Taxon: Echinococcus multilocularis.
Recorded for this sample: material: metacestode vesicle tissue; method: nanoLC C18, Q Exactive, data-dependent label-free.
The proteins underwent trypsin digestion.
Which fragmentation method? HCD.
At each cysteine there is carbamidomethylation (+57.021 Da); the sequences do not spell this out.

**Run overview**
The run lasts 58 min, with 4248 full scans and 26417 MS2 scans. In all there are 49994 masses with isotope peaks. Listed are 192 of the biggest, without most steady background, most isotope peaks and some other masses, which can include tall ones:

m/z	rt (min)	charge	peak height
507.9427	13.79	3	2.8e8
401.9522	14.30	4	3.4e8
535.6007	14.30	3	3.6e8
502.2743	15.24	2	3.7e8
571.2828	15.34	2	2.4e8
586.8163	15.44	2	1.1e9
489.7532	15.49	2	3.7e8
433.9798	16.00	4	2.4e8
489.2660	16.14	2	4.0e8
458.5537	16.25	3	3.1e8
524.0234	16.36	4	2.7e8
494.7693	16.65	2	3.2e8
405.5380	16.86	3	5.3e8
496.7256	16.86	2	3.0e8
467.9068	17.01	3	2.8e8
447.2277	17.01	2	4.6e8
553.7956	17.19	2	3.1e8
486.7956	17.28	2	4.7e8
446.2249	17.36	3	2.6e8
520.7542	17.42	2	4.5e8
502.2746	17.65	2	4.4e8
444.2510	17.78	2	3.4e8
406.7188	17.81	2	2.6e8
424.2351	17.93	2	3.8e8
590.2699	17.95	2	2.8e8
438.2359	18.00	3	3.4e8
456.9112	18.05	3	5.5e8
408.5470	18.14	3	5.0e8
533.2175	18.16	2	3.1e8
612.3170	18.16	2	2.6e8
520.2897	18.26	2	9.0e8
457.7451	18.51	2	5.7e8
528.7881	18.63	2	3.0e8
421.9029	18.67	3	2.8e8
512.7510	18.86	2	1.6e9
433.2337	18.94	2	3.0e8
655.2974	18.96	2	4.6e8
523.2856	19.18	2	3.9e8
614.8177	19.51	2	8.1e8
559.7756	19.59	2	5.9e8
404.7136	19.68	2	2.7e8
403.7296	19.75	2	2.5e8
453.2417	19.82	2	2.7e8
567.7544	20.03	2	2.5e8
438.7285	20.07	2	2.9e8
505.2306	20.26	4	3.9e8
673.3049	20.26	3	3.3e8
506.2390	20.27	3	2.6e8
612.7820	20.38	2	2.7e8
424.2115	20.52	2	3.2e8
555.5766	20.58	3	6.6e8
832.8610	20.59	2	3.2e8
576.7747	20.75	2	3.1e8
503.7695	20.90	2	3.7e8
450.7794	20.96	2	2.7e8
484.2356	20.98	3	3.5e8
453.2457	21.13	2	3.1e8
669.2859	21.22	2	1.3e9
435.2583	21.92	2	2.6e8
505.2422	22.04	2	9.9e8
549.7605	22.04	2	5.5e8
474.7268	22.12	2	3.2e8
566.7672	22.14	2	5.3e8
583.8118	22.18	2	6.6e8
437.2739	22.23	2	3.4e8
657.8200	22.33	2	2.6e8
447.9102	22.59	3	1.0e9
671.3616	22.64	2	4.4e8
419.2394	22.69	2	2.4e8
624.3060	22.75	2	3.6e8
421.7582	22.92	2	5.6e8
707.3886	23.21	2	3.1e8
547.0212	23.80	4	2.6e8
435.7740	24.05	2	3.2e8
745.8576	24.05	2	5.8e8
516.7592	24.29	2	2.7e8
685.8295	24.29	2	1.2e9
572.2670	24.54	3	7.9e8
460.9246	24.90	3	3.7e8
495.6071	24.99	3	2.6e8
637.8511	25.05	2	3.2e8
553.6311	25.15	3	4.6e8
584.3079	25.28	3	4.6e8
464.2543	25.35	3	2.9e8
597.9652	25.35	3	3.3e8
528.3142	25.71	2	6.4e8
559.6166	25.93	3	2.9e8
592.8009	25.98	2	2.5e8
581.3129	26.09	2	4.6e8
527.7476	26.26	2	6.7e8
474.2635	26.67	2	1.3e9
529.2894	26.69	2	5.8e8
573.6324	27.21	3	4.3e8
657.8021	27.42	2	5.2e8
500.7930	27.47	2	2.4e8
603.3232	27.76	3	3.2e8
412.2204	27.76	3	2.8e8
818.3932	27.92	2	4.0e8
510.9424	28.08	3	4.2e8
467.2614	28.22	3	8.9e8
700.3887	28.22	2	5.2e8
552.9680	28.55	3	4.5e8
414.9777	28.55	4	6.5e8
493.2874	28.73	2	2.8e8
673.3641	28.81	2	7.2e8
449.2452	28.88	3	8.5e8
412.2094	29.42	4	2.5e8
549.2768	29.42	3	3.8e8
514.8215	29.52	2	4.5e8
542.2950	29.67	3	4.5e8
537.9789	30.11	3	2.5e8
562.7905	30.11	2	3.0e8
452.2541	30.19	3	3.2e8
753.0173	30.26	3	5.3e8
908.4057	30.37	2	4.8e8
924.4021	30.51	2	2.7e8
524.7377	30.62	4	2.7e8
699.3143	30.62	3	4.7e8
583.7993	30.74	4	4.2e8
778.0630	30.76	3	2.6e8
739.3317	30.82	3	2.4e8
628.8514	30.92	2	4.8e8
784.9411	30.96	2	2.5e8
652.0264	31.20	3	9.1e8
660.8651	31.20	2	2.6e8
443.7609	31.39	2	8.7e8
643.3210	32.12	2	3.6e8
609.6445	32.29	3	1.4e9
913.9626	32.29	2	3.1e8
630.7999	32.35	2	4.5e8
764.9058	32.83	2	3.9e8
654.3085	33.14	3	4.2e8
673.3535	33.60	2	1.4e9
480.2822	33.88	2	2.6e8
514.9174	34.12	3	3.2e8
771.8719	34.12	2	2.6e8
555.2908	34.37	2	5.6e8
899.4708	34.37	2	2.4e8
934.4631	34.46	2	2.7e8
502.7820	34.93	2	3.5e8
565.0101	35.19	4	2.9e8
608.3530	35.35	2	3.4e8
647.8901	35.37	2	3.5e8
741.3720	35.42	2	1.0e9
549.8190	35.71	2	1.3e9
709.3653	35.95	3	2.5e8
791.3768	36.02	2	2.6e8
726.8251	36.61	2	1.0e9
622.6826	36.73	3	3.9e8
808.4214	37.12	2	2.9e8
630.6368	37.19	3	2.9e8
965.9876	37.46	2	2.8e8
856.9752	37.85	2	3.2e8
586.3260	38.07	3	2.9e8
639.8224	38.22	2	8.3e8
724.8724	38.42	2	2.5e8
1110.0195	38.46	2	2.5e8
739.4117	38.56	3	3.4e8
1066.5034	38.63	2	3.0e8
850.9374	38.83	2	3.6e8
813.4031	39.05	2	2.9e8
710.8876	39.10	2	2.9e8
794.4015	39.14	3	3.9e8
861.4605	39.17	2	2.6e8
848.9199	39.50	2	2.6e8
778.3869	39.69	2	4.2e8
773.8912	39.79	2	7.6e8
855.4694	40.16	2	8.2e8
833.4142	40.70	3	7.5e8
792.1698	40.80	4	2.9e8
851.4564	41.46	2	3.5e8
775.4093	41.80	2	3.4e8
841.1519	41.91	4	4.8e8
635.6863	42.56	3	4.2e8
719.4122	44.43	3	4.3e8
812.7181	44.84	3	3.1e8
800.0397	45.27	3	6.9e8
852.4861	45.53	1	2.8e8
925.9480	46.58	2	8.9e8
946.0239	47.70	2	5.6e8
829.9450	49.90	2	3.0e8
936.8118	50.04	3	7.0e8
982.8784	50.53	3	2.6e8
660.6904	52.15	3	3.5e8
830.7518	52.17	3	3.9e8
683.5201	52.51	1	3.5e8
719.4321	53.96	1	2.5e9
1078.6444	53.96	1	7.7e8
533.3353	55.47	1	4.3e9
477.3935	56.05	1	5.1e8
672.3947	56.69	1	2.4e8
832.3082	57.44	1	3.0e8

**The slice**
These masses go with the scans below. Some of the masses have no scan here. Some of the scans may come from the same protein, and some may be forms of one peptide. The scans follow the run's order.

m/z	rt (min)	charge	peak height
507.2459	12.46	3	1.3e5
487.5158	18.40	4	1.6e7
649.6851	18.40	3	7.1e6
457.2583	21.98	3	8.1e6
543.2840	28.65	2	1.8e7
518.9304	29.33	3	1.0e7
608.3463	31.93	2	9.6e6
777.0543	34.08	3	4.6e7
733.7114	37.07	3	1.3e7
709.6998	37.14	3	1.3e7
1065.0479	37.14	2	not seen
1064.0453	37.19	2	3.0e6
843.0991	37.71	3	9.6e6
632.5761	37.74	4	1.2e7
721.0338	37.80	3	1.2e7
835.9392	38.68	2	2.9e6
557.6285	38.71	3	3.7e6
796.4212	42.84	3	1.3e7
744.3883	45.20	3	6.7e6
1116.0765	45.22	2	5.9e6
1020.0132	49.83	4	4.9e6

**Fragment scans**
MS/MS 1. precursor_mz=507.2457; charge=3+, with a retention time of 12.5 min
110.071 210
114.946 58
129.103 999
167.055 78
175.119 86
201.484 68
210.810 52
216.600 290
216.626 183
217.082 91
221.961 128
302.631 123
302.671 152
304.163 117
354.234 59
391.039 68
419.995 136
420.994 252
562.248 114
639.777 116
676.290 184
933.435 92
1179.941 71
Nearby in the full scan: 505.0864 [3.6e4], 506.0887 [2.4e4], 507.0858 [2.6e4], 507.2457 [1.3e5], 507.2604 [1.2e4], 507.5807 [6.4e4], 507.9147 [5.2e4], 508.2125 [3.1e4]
Labelled peaks:
  175.12 y1
  304.16 y2
  562.25 y4
  639.78 y10++
  676.29 y5
  933.44 y7
Candidates, best first: {"LKTDEEKNEEER": "98%"}
From: Proteasome 26s subunit subunit 4 atpase (EmuJ_001101900, A0A068YFB3)

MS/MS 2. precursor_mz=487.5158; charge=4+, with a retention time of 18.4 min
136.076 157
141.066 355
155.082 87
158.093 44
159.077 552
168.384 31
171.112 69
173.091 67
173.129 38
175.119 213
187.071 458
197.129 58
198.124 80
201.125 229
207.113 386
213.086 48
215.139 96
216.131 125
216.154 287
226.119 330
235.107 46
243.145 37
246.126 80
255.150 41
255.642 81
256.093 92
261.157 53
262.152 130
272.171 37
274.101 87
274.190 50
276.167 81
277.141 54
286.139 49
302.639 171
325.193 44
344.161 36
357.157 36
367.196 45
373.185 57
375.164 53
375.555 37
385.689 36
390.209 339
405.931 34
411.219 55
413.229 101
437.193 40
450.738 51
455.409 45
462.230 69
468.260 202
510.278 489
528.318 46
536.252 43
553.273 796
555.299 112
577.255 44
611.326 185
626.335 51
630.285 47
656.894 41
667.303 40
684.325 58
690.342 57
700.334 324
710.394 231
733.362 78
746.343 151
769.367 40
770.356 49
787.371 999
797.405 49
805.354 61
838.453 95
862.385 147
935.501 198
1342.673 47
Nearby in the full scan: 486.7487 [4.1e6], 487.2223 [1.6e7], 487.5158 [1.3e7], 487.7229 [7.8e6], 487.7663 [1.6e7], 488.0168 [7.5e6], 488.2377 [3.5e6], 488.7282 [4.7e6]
Labelled peaks:
  158.09 y1-NH3
  175.12 y1
  198.12 b2-H2O
  207.11 y3++
  216.13 b2
  255.15 b3-H2O
  255.64 y4++
  276.17 y2
  411.22 y7-NH3++
  413.23 y3
  468.26 y8++
  510.28 y4
  555.30 b11++
  611.33 y5
  710.39 y6
  838.45 y7
  935.50 y8
Candidates, best first: {"SKGPDTANKLPQVTPHTR": "99%"}
From: Proteasome 26s subunit subunit 4 atpase (EmuJ_001101900, A0A068YFB3)

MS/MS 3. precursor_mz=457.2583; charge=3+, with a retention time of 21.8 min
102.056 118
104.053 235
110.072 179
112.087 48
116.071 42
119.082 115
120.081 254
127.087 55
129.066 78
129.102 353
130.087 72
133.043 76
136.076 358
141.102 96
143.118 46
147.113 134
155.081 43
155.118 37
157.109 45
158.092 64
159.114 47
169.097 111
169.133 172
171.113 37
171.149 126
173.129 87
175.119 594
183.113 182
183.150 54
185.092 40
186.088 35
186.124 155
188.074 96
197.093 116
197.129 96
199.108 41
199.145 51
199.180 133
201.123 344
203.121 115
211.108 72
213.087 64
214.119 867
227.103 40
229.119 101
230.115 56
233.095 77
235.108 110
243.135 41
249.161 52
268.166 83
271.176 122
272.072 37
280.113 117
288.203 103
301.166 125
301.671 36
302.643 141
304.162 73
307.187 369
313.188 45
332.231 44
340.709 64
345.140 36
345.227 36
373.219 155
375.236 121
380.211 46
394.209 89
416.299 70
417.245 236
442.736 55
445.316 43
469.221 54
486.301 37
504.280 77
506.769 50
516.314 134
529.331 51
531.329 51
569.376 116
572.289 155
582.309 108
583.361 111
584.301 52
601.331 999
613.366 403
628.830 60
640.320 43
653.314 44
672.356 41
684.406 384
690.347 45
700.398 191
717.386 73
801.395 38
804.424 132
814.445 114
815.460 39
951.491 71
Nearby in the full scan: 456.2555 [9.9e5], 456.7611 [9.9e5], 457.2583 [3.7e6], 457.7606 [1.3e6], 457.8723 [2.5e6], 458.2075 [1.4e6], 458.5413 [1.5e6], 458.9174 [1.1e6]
Labelled peaks:
  102.06 imm E
  112.09 imm R-NH3
  120.08 imm F
  157.11 y1-H2O
  158.09 y1-NH3
  175.12 y1
  340.71 y6++
  373.22 y3
  394.21 b6++
  442.74 b7++
  486.30 y4
  583.36 y5
Candidates, best first: {"KREFEPPIPTR": "90%"}
From: Proteasome 26s subunit subunit 4 atpase (EmuJ_001101900, A0A068YFB3)

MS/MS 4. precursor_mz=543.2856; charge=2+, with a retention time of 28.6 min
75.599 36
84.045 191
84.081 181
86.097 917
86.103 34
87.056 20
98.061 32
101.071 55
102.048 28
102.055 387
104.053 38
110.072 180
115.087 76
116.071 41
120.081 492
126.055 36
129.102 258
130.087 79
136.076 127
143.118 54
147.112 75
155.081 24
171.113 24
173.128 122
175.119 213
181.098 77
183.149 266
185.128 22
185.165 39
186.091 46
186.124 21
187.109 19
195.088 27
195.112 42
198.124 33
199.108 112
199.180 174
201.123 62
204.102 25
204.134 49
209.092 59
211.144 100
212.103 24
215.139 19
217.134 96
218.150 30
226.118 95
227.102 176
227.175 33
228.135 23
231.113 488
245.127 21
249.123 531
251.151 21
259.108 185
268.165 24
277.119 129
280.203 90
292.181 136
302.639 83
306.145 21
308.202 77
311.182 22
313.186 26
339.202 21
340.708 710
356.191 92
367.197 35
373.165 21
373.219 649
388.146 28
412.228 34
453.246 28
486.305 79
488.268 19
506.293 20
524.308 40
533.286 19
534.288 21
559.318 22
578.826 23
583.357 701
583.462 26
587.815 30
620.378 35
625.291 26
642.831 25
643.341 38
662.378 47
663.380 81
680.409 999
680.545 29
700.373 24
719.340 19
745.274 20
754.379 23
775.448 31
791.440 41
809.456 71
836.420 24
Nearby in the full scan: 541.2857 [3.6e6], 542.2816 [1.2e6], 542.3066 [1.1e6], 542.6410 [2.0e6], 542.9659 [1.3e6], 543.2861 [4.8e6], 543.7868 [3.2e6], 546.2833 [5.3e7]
Against scan 3, this peptide measures about 284.20 Da lighter. The peaks in common include scan 3's y1, y3, y4, y5 and y6++.
Labelled peaks:
  84.05 imm E-H2O
  86.10 imm L/I
  102.06 a1
  120.08 imm F
  171.11 int(PT-CO)
  175.12 y1
  181.10 int(PT-H2O)
  183.15 int(PI-CO)
  195.11 int(PP)
  199.11 int(PT)
  209.09 int(EP-H2O)
  211.14 int(PI)
  227.10 int(EP)
  249.12 a2
  259.11 b2-H2O
  277.12 b2
  292.18 y5++
  340.71 y6++
  356.19 y3-NH3
  373.22 y3
  388.15 b3-H2O
  486.31 y4
  583.36 y5
  663.38 y6-NH3
  680.41 y6
  791.44 y7-H2O
  809.46 y7
Candidates, best first: {"EFEPPIPTR": "99%"}
From: Proteasome 26s subunit subunit 4 atpase (EmuJ_001101900, A0A068YFB3)

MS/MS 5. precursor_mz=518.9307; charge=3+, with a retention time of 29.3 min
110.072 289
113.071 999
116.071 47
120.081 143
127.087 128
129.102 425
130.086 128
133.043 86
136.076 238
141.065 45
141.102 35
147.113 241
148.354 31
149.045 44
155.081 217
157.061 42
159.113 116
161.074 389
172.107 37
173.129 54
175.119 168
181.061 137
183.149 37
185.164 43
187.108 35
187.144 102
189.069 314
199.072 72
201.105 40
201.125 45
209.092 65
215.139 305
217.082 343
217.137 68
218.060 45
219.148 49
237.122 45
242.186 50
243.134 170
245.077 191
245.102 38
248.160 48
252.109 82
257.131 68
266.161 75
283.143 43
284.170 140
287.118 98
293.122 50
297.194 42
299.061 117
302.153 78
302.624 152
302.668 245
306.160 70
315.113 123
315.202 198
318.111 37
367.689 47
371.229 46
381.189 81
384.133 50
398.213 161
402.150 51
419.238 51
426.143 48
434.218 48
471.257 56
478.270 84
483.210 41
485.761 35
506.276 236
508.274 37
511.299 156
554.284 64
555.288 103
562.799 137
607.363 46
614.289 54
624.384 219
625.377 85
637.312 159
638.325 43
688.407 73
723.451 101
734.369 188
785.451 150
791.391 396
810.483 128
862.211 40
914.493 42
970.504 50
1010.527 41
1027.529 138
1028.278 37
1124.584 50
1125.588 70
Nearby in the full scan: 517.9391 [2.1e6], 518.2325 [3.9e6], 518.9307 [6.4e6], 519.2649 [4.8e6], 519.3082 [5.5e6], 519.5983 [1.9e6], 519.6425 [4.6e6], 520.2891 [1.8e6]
Labelled peaks:
  110.07 imm H
  129.10 y1-H2O
  130.09 y1-NH3
  133.04 imm C(cam)
  147.11 y1
  161.07 a2
  189.07 b2
  266.16 y2-H2O
  284.17 y2
  302.15 b3
  315.11 int(PGC)
  381.19 y3-NH3
  398.21 y3
  485.76 y8++
  511.30 y4
  554.28 y10-NH3++
  562.80 y10++
  607.36 y5-NH3
  624.38 y5
  723.45 y6
  810.48 y7
  970.50 y8
  1027.53 y9
  1124.58 y10
Candidates, best first: {"GMLEPGCSVLLNHK": "99%"}
From: Proteasome 26s subunit subunit 4 atpase (EmuJ_001101900, A0A068YFB3)

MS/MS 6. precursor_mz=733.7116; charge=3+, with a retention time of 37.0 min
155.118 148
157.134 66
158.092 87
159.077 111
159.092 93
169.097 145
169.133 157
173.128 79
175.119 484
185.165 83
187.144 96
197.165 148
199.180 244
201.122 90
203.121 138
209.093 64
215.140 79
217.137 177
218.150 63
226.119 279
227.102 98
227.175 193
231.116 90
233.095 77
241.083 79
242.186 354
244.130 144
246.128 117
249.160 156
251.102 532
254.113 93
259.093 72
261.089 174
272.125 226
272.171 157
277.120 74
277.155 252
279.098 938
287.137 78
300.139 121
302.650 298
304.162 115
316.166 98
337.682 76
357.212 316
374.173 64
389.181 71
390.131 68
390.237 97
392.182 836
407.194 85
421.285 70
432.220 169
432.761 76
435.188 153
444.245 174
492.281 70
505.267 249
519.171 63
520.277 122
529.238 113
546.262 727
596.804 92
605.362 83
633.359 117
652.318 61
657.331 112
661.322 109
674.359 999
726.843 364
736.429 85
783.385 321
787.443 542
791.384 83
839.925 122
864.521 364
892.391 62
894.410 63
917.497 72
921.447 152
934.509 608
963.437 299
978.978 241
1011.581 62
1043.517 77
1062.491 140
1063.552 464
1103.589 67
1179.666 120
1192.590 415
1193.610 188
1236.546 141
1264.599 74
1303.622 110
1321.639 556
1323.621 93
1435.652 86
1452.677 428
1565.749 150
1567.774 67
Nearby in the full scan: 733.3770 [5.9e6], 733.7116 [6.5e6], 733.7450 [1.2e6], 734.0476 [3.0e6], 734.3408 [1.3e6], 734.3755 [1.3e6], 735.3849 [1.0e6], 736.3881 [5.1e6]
Labelled peaks:
  158.09 y1-NH3
  175.12 y1
  199.18 int(LL-CO)
  227.18 int(LL)
  233.10 int(ME-CO)
  241.08 int(EE-H2O)
  242.19 b2
  244.13 int(KD)
  249.16 int(YL-CO)
  251.10 int(DY-CO)
  259.09 int(EE)
  261.09 int(ME)
  277.12 int(EF)
  277.16 int(YL)
  279.10 int(DY)
  287.14 y2-NH3
  304.16 y2
  337.68 y5++
  357.21 b3
  374.17 int(LME)
  390.13 int(MEE)
  390.24 int(YLL)
  392.18 int(DYL)
  407.19 int(KDY)
  432.22 y3
  492.28 a4
  505.27 int(DYLL)
  519.17 int(MEEE)
  520.28 b4
  529.24 y4-NH3
  546.26 y4
  596.80 y9++
  605.36 a5
  633.36 b5
  652.32 y10-H2O++
  657.33 y5-NH3
  661.32 y10++
  674.36 y5
  726.84 y11++
  783.39 y12++
  787.44 y6
  839.93 y13++
  921.45 y14++
  934.51 y7
  978.98 y15++
  1063.55 y8
  1192.59 y9
  1264.60 b10
  1303.62 y10-H2O
  1321.64 y10
  1435.65 y11-NH3
  1452.68 y11
  1565.75 y12
Candidates, best first: {"IKDYLLMEEEFIKNQER via the M+1 peak": "99%"}
From: Proteasome 26s subunit subunit 4 atpase (EmuJ_001101900, A0A068YFB3)

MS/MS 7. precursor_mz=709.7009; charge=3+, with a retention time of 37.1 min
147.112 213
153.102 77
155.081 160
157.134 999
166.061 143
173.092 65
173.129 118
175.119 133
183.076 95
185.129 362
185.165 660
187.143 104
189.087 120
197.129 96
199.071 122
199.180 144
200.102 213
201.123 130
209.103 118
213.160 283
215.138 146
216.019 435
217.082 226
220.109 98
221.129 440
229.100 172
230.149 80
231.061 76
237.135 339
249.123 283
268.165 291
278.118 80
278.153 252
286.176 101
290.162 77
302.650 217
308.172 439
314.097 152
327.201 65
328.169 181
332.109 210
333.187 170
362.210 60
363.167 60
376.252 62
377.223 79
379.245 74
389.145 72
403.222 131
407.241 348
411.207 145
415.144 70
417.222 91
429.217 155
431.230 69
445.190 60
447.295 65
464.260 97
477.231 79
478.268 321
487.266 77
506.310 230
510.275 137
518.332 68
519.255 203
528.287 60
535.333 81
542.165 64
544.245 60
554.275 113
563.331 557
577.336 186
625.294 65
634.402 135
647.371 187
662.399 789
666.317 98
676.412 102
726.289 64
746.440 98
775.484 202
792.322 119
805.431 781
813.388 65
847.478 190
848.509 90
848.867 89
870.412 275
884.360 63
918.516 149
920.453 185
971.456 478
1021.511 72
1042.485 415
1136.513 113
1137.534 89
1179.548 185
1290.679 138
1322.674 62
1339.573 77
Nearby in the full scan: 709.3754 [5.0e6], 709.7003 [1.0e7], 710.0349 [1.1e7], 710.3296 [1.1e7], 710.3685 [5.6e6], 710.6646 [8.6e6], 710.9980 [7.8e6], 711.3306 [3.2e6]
Labelled peaks:
  147.11 y1
  237.14 b2
  278.15 y2
  290.16 b3-H2O
  308.17 b3
  314.10 int(TDD-H2O)
  327.20 int(AVVG)
  328.17 int(PMV)
  332.11 int(TDD)
  377.22 y3
  379.25 b8-H2O++
  403.22 y7++
  407.24 b4
  429.22 int(PMVT)
  431.23 int(MVTV)
  445.19 int(LTDD)
  478.27 y4
  506.31 b5
  528.29 int(PMVTV)
  535.33 a6
  563.33 b6
  577.34 y5
  634.40 a7
  662.40 b7
  775.48 b8
  805.43 y7
  920.45 y8
  1021.51 y9
  1322.67 b13
Candidates, best first: {"VHAVVGVLTDDTDPMVTVMK": "99%"}
From: Proteasome 26s subunit subunit 4 atpase (EmuJ_001101900, A0A068YFB3)
Probably mixed in: AITFIDECHATGFFGETGR/3 at m/z 710.33, with y1 175.12, b2 185.13, b3 286.18, y3 333.19, y5 519.26, y6 666.32, y7 813.39, y8 870.41, y9 971.46, y11 1179.55

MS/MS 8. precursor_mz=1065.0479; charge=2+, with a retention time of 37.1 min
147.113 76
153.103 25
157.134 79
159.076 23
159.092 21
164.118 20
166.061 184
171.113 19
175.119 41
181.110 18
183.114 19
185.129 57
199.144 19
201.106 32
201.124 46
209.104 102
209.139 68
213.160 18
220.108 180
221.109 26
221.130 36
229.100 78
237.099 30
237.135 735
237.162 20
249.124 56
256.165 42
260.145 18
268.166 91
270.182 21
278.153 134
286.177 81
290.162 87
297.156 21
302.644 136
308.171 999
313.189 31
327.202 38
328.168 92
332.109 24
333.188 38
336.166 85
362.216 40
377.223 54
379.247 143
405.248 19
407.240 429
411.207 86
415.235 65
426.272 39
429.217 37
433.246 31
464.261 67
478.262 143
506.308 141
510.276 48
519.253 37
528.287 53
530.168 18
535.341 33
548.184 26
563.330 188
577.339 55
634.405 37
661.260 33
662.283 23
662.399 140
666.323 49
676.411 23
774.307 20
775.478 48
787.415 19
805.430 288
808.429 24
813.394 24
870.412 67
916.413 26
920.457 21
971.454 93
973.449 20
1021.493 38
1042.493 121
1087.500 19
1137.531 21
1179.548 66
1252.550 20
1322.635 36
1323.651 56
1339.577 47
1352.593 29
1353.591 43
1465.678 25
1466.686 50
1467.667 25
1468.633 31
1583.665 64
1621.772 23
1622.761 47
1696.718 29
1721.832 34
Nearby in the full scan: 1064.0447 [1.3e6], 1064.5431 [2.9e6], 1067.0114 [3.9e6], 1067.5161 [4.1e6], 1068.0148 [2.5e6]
Labelled peaks:
  147.11 y1
  171.11 int(AV)
  181.11 int(HA-CO)
  183.11 int(VT-H2O)
  199.14 int(VV)
  201.11 int(PM-CO)
  201.12 int(VT)
  209.10 int(HA)
  209.14 a2
  213.16 int(VL)
  229.10 int(PM)
  237.14 b2
  256.17 int(VVG)
  260.15 y2-H2O
  270.18 int(AVV)
  278.15 y2
  290.16 b3-H2O
  308.17 b3
  327.20 int(AVVG)
  328.17 int(PMV)
  332.11 int(TDD)
  377.22 y3
  379.25 a4
  407.24 b4
  429.22 int(PMVT)
  506.31 b5
  528.29 int(PMVTV)
  563.33 b6
  577.34 y5
  634.41 a7
  662.40 b7
  775.48 b8
  787.42 y7-H2O
  805.43 y7
  920.46 y8
  1465.68 y13
  1466.69 y13 isotope
  1621.77 y15
Candidates, best first: {"VHAVVGVLTDDTDPMVTVMK via the M+2 peak": "99%"}
From: Proteasome 26s subunit subunit 4 atpase (EmuJ_001101900, A0A068YFB3)

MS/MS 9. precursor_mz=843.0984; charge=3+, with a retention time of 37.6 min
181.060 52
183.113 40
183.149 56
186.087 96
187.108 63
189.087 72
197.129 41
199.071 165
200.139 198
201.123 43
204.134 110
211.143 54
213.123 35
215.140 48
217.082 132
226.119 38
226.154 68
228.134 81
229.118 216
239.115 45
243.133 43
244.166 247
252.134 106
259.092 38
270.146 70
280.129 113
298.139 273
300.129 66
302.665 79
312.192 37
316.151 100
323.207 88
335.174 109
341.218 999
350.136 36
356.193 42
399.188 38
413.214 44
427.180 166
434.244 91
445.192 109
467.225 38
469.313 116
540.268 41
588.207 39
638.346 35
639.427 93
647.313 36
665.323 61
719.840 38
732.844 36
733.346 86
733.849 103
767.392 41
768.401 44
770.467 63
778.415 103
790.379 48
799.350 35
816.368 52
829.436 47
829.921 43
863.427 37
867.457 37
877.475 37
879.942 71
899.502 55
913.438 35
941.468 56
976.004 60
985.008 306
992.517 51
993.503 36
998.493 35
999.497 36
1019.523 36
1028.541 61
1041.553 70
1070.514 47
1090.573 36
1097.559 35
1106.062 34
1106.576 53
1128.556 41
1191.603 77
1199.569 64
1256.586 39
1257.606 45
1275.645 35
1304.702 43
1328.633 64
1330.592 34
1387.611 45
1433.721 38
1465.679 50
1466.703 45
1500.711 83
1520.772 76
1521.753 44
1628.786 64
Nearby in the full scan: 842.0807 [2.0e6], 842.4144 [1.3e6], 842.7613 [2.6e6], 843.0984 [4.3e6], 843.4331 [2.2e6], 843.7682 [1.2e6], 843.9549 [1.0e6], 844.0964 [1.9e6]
Labelled peaks:
  183.15 int(LP-CO)
  187.11 int(SV)
  189.09 a2
  197.13 int(LT-H2O)
  199.07 b2-H2O
  201.12 int(VE-CO)
  211.14 int(LP)
  215.14 int(LT)
  217.08 b2
  226.15 y2-H2O
  229.12 int(VE)
  239.12 int(TH)
  243.13 int(EL)
  244.17 y2
  259.09 int(EE)
  298.14 b3-H2O
  312.19 int(PLT)
  316.15 b3
  323.21 y3-H2O
  341.22 y3
  427.18 b4-H2O
  445.19 b4
  467.23 int(HSEL)
  469.31 y4
  540.27 b5-H2O
  639.43 y6
  665.32 int(PLTHSE)
  768.40 b7
  770.47 y7
  879.94 y15++
  899.50 y8
  976.00 y17-H2O++
  985.01 y17++
  1028.54 y9
  1041.55 y18++
  1097.56 y19-NH3++
  1106.06 y19++
  1191.60 y10
  1304.70 y11
  1433.72 y12
  1520.77 y13
Candidates, best first: {"ESVELPLTHSELYEEMGIKPPK via the M+1 peak": "99%"}
From: Proteasome 26s subunit subunit 4 atpase (EmuJ_001101900, A0A068YFB3)

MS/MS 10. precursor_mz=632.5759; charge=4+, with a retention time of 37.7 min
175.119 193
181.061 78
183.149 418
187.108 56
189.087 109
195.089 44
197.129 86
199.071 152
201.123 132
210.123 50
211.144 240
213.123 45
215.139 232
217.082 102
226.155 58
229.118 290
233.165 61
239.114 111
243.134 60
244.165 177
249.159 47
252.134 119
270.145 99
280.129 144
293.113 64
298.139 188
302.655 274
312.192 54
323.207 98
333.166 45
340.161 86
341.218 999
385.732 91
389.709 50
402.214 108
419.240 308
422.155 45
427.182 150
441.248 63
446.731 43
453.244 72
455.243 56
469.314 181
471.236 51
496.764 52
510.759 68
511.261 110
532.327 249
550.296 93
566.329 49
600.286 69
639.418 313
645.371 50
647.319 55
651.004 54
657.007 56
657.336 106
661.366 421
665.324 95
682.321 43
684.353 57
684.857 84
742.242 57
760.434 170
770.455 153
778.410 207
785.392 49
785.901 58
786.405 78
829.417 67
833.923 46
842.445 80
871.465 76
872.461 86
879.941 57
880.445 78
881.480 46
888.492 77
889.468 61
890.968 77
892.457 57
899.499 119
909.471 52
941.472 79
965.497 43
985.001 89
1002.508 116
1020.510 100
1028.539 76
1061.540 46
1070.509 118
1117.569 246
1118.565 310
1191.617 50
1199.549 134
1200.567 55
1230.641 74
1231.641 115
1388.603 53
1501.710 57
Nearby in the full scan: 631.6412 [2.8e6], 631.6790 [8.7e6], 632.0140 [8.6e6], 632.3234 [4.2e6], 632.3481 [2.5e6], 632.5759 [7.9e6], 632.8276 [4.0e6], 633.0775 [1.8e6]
Labelled peaks:
  189.09 a2
  199.07 b2-H2O
  217.08 b2
  226.16 y2-H2O
  244.17 y2
  298.14 b3-H2O
  312.19 int(PLT)
  323.21 y3-H2O
  341.22 y3
  385.73 y7++
  422.16 int(YEE)
  427.18 b4-H2O
  441.25 y8-H2O++
  469.31 y4
  639.42 y6
  657.01 y17+++
  657.34 y17+++ isotope
  665.32 int(PLTHSE)
  770.46 y7
  829.42 y14++
  879.94 y15++
  880.45 y15++ isotope
  881.48 y8-H2O
  899.50 y8
  985.00 y17++
  1028.54 y9
  1191.62 y10
Candidates, best first: {"ESVELPLTHSELYEEMGIKPPK via the M+1 peak": "99%"}
From: Proteasome 26s subunit subunit 4 atpase (EmuJ_001101900, A0A068YFB3)

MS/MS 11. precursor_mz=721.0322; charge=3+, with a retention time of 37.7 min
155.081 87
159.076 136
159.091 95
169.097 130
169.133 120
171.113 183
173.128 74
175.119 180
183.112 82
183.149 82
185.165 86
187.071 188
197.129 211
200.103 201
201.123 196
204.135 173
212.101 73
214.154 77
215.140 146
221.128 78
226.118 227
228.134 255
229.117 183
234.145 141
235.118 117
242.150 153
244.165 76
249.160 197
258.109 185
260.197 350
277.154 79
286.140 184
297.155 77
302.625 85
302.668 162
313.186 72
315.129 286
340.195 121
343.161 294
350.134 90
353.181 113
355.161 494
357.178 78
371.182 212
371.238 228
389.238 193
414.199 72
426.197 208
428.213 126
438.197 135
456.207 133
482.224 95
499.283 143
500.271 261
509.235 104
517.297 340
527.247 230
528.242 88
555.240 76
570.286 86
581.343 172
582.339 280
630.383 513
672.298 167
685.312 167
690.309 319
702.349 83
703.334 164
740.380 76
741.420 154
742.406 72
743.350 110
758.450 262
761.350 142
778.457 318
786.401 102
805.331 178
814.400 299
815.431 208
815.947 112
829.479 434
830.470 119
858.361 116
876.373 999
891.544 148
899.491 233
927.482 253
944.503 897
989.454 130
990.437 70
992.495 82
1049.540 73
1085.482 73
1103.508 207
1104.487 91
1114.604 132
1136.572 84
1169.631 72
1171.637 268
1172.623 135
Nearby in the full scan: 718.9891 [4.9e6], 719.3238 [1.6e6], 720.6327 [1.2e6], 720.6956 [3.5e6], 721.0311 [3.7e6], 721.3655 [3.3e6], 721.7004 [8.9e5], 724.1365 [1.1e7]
Labelled peaks:
  159.08 int(AD-CO)
  169.10 b2
  171.11 int(IG)
  187.07 int(AD)
  200.10 int(AQ)
  201.12 int(DI-CO)
  214.15 int(QI-CO)
  226.12 int(PQ)
  228.13 int(IGG)
  229.12 int(DI)
  242.15 int(QI)
  258.11 int(QE)
  260.20 y2
  286.14 int(DIG)
  297.16 b3
  313.19 int(AQI)
  315.13 int(DAQ)
  343.16 int(DIGG)
  350.13 int(YAD)
  355.16 int(PQE)
  357.18 int(ADIG)
  389.24 y3
  426.20 b4
  428.21 int(LDAQ)
  456.21 int(PQET)
  499.28 y4-H2O
  500.27 y4-NH3
  509.24 b5-H2O
  517.30 y4
  527.25 b5
  630.38 y5
  672.30 b6-H2O
  690.31 b6
  741.42 y6-NH3
  758.45 y6
  761.35 b7
  829.48 y7
  858.36 b8-H2O
  876.37 b8
  927.48 y8-NH3
  944.50 y8
  989.45 b9
  1085.48 b11-H2O
  1103.51 b11
  1114.60 y10
  1171.64 y11
Candidates, best first: {"APQETYADIGGLDAQIQEIK via the M+1 peak": "99%"}
From: Proteasome 26s subunit subunit 4 atpase (EmuJ_001101900, A0A068YFB3)

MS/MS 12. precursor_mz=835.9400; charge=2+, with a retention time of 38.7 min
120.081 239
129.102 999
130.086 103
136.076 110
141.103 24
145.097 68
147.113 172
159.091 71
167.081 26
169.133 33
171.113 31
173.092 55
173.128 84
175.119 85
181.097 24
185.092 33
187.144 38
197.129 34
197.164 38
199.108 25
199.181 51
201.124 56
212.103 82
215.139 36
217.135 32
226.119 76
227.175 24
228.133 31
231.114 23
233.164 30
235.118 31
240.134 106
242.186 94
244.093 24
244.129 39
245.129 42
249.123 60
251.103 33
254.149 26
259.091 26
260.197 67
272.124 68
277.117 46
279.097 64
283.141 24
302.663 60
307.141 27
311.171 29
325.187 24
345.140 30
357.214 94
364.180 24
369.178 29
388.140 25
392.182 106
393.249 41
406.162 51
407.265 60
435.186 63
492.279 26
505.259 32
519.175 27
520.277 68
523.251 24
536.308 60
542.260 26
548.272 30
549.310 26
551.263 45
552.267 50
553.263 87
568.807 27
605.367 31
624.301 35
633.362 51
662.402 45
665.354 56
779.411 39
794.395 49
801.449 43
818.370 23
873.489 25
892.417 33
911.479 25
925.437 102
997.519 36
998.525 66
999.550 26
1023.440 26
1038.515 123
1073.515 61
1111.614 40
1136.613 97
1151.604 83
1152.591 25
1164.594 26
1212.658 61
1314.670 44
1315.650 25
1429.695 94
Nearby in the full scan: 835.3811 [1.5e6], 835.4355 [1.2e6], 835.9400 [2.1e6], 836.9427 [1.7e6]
Labelled peaks:
  120.08 imm F
  129.10 y1-H2O
  130.09 y1-NH3
  136.08 imm Y
  147.11 y1
  242.19 b2
  260.20 y2
  357.21 b3
  392.18 int(DYL)
  406.16 int(EEF)
  407.27 y3
  519.18 int(MEEE)
  520.28 b4
  536.31 y4
  605.37 a5
  624.30 b10-NH3++
  633.36 b5
  665.35 y5
  794.40 y6
  925.44 y7
  1038.52 y8
  1151.60 y9
  1314.67 y10
  1429.70 y11
Candidates, best first: {"IKDYLLMEEEFIK": "99%"}
From: Proteasome 26s subunit subunit 4 atpase (EmuJ_001101900, A0A068YFB3)

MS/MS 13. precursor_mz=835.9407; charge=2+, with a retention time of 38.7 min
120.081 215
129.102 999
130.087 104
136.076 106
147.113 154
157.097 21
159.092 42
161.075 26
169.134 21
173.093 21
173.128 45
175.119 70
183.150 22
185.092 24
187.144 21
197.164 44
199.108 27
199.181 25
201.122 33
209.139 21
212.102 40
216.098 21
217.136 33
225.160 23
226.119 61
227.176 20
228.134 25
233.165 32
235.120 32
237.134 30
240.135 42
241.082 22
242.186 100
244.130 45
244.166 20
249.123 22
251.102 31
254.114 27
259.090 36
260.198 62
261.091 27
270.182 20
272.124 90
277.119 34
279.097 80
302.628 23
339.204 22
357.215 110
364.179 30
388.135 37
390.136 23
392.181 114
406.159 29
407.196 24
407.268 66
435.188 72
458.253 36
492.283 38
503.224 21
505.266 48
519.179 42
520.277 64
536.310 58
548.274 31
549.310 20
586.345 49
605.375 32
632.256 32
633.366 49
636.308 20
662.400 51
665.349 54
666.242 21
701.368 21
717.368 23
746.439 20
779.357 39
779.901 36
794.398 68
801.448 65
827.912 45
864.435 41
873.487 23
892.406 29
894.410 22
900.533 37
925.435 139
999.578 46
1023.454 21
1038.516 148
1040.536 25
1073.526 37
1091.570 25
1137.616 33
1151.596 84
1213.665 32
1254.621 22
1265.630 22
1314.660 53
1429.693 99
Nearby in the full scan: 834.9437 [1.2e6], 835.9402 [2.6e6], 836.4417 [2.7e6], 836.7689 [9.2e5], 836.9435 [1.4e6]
Same precursor as scan 12 and at about the same time. The peaks in common include scan 12's y4, y5, y6, y7, y8, y9, y10 and y11.
Labelled peaks:
  120.08 imm F
  129.10 y1-H2O
  130.09 y1-NH3
  136.08 imm Y
  147.11 y1
  225.16 b2-NH3
  242.19 b2
  260.20 y2
  339.20 b3-H2O
  357.22 b3
  388.14 int(EEE)
  390.14 int(MEE)
  392.18 int(DYL)
  406.16 int(EEF)
  407.20 int(KDY)
  407.27 y3
  492.28 a4
  505.27 int(DYLL)
  519.18 int(MEEE)
  520.28 b4
  536.31 y4
  633.37 b5
  665.35 y5
  746.44 b6
  794.40 y6
  925.44 y7
  1038.52 y8
  1151.60 y9
  1314.66 y10
  1429.69 y11
Candidates, best first: {"IKDYLLMEEEFIK": "99%"}
From: Proteasome 26s subunit subunit 4 atpase (EmuJ_001101900, A0A068YFB3)

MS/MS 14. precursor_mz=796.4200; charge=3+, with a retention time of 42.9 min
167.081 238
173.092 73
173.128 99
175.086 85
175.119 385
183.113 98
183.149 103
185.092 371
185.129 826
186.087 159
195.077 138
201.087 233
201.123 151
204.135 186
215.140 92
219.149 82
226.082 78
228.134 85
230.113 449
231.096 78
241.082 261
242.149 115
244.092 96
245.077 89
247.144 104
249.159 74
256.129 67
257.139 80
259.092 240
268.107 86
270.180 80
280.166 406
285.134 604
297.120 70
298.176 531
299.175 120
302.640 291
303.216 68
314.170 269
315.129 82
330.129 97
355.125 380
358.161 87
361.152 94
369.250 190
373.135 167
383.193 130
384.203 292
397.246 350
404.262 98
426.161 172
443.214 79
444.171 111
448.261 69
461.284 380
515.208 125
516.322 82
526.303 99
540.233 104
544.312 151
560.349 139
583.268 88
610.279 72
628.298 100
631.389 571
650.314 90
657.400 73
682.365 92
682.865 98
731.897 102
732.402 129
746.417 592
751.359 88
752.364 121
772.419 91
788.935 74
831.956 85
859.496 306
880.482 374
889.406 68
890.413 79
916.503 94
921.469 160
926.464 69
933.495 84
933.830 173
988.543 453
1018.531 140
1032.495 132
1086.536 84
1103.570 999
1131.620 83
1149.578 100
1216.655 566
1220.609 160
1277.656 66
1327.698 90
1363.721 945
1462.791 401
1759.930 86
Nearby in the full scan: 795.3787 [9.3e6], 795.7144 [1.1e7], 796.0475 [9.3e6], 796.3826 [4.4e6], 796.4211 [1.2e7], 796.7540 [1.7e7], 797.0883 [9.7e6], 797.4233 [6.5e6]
Labelled peaks:
  167.08 int(PS-H2O)
  173.09 int(AE-CO)
  173.13 int(SI-CO)
  175.12 y1
  183.11 int(SI-H2O)
  185.09 int(PS)
  185.13 b2
  186.09 int(NA)
  201.09 int(AE)
  201.12 int(SI)
  219.15 int(VF-CO)
  226.08 int(EN-H2O)
  228.13 int(AVG)
  231.10 int(EE-CO)
  241.08 int(EE-H2O)
  244.09 int(EN)
  245.08 int(DE)
  247.14 int(VF)
  256.13 int(APS)
  259.09 int(EE)
  280.17 int(PSI-H2O)
  297.12 int(ENA-H2O)
  298.18 int(PSI)
  303.22 y2
  314.17 b3
  315.13 int(ENA)
  330.13 int(AEE)
  355.13 int(EEN-H2O)
  358.16 int(IDE)
  373.14 int(EEN)
  397.25 int(PSIV)
  404.26 y3
  443.21 b4
  444.17 int(AEEN)
  461.28 y4
  540.23 b5-NH3
  544.31 int(PSIVF)
  560.35 y5
  610.28 b6-H2O
  628.30 b6
  631.39 y6
  657.40 int(PSIVFI)
  682.37 y12++
  682.87 y12++ isotope
  731.90 y13++
  732.40 y13++ isotope
  746.42 y7
  831.96 y15++
  859.50 y8
  880.48 y16++
  988.54 y9
  1086.54 y10-NH3
  1103.57 y10
  1216.66 y11
  1363.72 y12
  1462.79 y13
Candidates, best first: {"LAEENAPSIVFIDEIDAVGTKR": "99%"}
From: Proteasome 26s subunit subunit 4 atpase (EmuJ_001101900, A0A068YFB3)

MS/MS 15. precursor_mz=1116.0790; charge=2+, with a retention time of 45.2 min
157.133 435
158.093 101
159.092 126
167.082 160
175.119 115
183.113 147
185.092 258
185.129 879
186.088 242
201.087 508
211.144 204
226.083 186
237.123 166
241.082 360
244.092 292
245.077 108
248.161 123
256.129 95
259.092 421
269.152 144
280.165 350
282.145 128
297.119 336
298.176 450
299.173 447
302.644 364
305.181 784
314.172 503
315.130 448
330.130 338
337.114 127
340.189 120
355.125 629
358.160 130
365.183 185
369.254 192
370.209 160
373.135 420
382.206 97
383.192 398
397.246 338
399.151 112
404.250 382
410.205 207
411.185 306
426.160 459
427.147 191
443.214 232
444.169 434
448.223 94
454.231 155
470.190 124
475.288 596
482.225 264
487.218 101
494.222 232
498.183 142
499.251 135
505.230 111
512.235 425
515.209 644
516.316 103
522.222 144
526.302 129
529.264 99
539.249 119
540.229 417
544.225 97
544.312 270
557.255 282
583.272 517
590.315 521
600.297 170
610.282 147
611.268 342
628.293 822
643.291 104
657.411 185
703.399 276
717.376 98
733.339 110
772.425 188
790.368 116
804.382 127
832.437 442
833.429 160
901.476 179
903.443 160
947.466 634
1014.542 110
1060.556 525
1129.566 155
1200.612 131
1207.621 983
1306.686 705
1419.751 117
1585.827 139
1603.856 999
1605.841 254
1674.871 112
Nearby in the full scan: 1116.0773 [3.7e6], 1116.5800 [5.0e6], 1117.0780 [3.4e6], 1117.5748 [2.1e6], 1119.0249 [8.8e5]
Relative to scan 14, the neutral mass is about 156.09 Da lighter. Recurring here: scan 14's b2, b3, b4 and b6. Shifted by that mass: that scan's y3 to 248.16 (y2 here), y4 to 305.18 (y3 here), y5 to 404.25 (y4 here), y6 to 475.29 (y5 here), y7 to 590.32 (y6 here).
Labelled peaks:
  157.13 a2
  158.09 int(NA-CO)
  167.08 int(PS-H2O)
  185.09 int(PS)
  185.13 b2
  186.09 int(NA)
  201.09 int(AE)
  226.08 int(EN-H2O)
  241.08 int(EE-H2O)
  244.09 int(EN)
  245.08 int(DE)
  248.16 y2
  256.13 int(APS)
  259.09 int(EE)
  280.17 int(PSI-H2O)
  297.12 int(ENA-H2O)
  298.18 int(PSI)
  305.18 y3
  314.17 b3
  315.13 int(ENA)
  330.13 int(AEE)
  355.13 int(EEN-H2O)
  358.16 int(IDE)
  373.14 int(EEN)
  397.25 int(PSIV)
  404.25 y4
  443.21 b4
  444.17 int(AEEN)
  475.29 y5
  505.23 int(FIDE)
  529.26 a5
  539.25 b5-H2O
  540.23 b5-NH3
  544.31 int(PSIVF)
  557.26 b5
  590.32 y6
  600.30 a6
  610.28 b6-H2O
  611.27 b6-NH3
  628.29 b6
  703.40 y7
  832.44 y8
  947.47 y9
  1060.56 y10
  1207.62 y11
  1306.69 y12
  1603.86 y15
Candidates, best first: {"LAEENAPSIVFIDEIDAVGTK": "99%"}
From: Proteasome 26s subunit subunit 4 atpase (EmuJ_001101900, A0A068YFB3)

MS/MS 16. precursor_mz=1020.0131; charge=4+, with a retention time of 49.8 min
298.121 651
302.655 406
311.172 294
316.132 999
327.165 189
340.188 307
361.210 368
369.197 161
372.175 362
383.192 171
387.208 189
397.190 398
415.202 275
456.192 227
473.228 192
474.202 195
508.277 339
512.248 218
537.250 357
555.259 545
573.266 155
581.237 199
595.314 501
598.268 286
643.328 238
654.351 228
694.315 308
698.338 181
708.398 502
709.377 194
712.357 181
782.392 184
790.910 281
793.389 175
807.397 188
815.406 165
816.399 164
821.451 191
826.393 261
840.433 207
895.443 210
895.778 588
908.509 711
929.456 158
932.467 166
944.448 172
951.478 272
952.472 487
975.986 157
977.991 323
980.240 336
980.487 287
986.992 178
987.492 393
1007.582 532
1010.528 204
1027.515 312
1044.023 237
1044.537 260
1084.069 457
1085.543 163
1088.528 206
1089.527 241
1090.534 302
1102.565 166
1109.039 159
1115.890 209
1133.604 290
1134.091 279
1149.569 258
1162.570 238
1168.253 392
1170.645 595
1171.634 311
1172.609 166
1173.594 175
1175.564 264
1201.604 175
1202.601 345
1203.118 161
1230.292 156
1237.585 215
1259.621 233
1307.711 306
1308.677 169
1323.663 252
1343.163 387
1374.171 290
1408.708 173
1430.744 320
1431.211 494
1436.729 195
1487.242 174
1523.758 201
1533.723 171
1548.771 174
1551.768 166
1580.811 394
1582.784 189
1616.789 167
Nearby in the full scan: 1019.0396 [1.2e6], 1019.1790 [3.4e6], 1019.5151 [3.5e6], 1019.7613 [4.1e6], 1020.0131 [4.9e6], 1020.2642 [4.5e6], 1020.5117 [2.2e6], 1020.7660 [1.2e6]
Labelled peaks:
  298.12 int(PMS-H2O)
  316.13 int(PMS)
  361.21 y3
  372.18 int(LEE)
  415.20 int(PMSV)
  456.19 b5-H2O
  473.23 int(TLEE)
  474.20 b5
  508.28 y4
  555.26 b6-H2O
  573.27 b6
  595.31 y5
  654.35 y11++
  708.40 y6
  782.39 y14-NH3++
  790.91 y14++
  840.43 y15++
  908.51 y8
  977.99 y18++
  1007.58 y9
  1027.52 y19++
  1084.07 y20++
  1085.54 b31+++
  1133.60 y21++
  1168.25 y32+++
  1170.65 y10
  1230.29 y34+++
  1307.71 y11
  1374.17 y25++
  1430.74 y26++
  1436.73 y12
  1487.24 y27++
  1523.76 y13
  1551.77 y28++
  1580.81 y14
Candidates, best first: {"GTPMSVGTLEEIIDDNHVIVSTSVGSEHYVSILSFVDK via the M+2 peak": "95%"}
From: Proteasome 26s subunit subunit 4 atpase (EmuJ_001101900, A0A068YFB3)

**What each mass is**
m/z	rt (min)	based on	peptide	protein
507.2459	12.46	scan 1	LKTDEEKNEEER	Proteasome 26s subunit subunit 4 atpase (A0A068YFB3)
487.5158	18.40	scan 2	SKGPDTANKLPQVTPHTR	Proteasome 26s subunit subunit 4 atpase (A0A068YFB3)
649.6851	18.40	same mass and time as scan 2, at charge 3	SKGPDTANKLPQVTPHTR	Proteasome 26s subunit subunit 4 atpase (A0A068YFB3)
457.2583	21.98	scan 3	KREFEPPIPTR	Proteasome 26s subunit subunit 4 atpase (A0A068YFB3)
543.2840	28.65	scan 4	EFEPPIPTR	Proteasome 26s subunit subunit 4 atpase (A0A068YFB3)
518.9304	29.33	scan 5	GMLEPGCSVLLNHK	Proteasome 26s subunit subunit 4 atpase (A0A068YFB3)
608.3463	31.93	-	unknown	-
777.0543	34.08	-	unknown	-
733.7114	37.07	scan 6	IKDYLLMEEEFIKNQER via the M+1 peak	Proteasome 26s subunit subunit 4 atpase (A0A068YFB3)
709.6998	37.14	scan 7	VHAVVGVLTDDTDPMVTVMK	Proteasome 26s subunit subunit 4 atpase (A0A068YFB3)
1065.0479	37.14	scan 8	VHAVVGVLTDDTDPMVTVMK via the M+2 peak	Proteasome 26s subunit subunit 4 atpase (A0A068YFB3)
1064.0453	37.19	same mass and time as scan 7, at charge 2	VHAVVGVLTDDTDPMVTVMK	Proteasome 26s subunit subunit 4 atpase (A0A068YFB3)
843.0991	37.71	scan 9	ESVELPLTHSELYEEMGIKPPK via the M+1 peak	Proteasome 26s subunit subunit 4 atpase (A0A068YFB3)
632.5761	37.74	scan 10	ESVELPLTHSELYEEMGIKPPK via the M+1 peak	Proteasome 26s subunit subunit 4 atpase (A0A068YFB3)
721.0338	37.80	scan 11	APQETYADIGGLDAQIQEIK via the M+1 peak	Proteasome 26s subunit subunit 4 atpase (A0A068YFB3)
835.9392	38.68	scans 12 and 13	IKDYLLMEEEFIK	Proteasome 26s subunit subunit 4 atpase (A0A068YFB3)
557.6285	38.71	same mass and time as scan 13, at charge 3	IKDYLLMEEEFIK	Proteasome 26s subunit subunit 4 atpase (A0A068YFB3)
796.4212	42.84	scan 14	LAEENAPSIVFIDEIDAVGTKR	Proteasome 26s subunit subunit 4 atpase (A0A068YFB3)
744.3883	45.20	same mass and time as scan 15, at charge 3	LAEENAPSIVFIDEIDAVGTK	Proteasome 26s subunit subunit 4 atpase (A0A068YFB3)
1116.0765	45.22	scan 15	LAEENAPSIVFIDEIDAVGTK	Proteasome 26s subunit subunit 4 atpase (A0A068YFB3)
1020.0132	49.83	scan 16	GTPMSVGTLEEIIDDNHVIVSTSVGSEHYVSILSFVDK via the M+2 peak	Proteasome 26s subunit subunit 4 atpase (A0A068YFB3)

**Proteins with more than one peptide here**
- Scans 1, 2, 3, 4, 5, 6, 7, 8, 9, 10, 11, 12, 13, 14, 15 and 16: 13 peptides of Proteasome 26s subunit subunit 4 atpase (EmuJ_001101900, A0A068YFB3). These scans cover residues 19-29, 36-53, 64-92, 100-171, 175-216 and 269-290 of its 436 residues.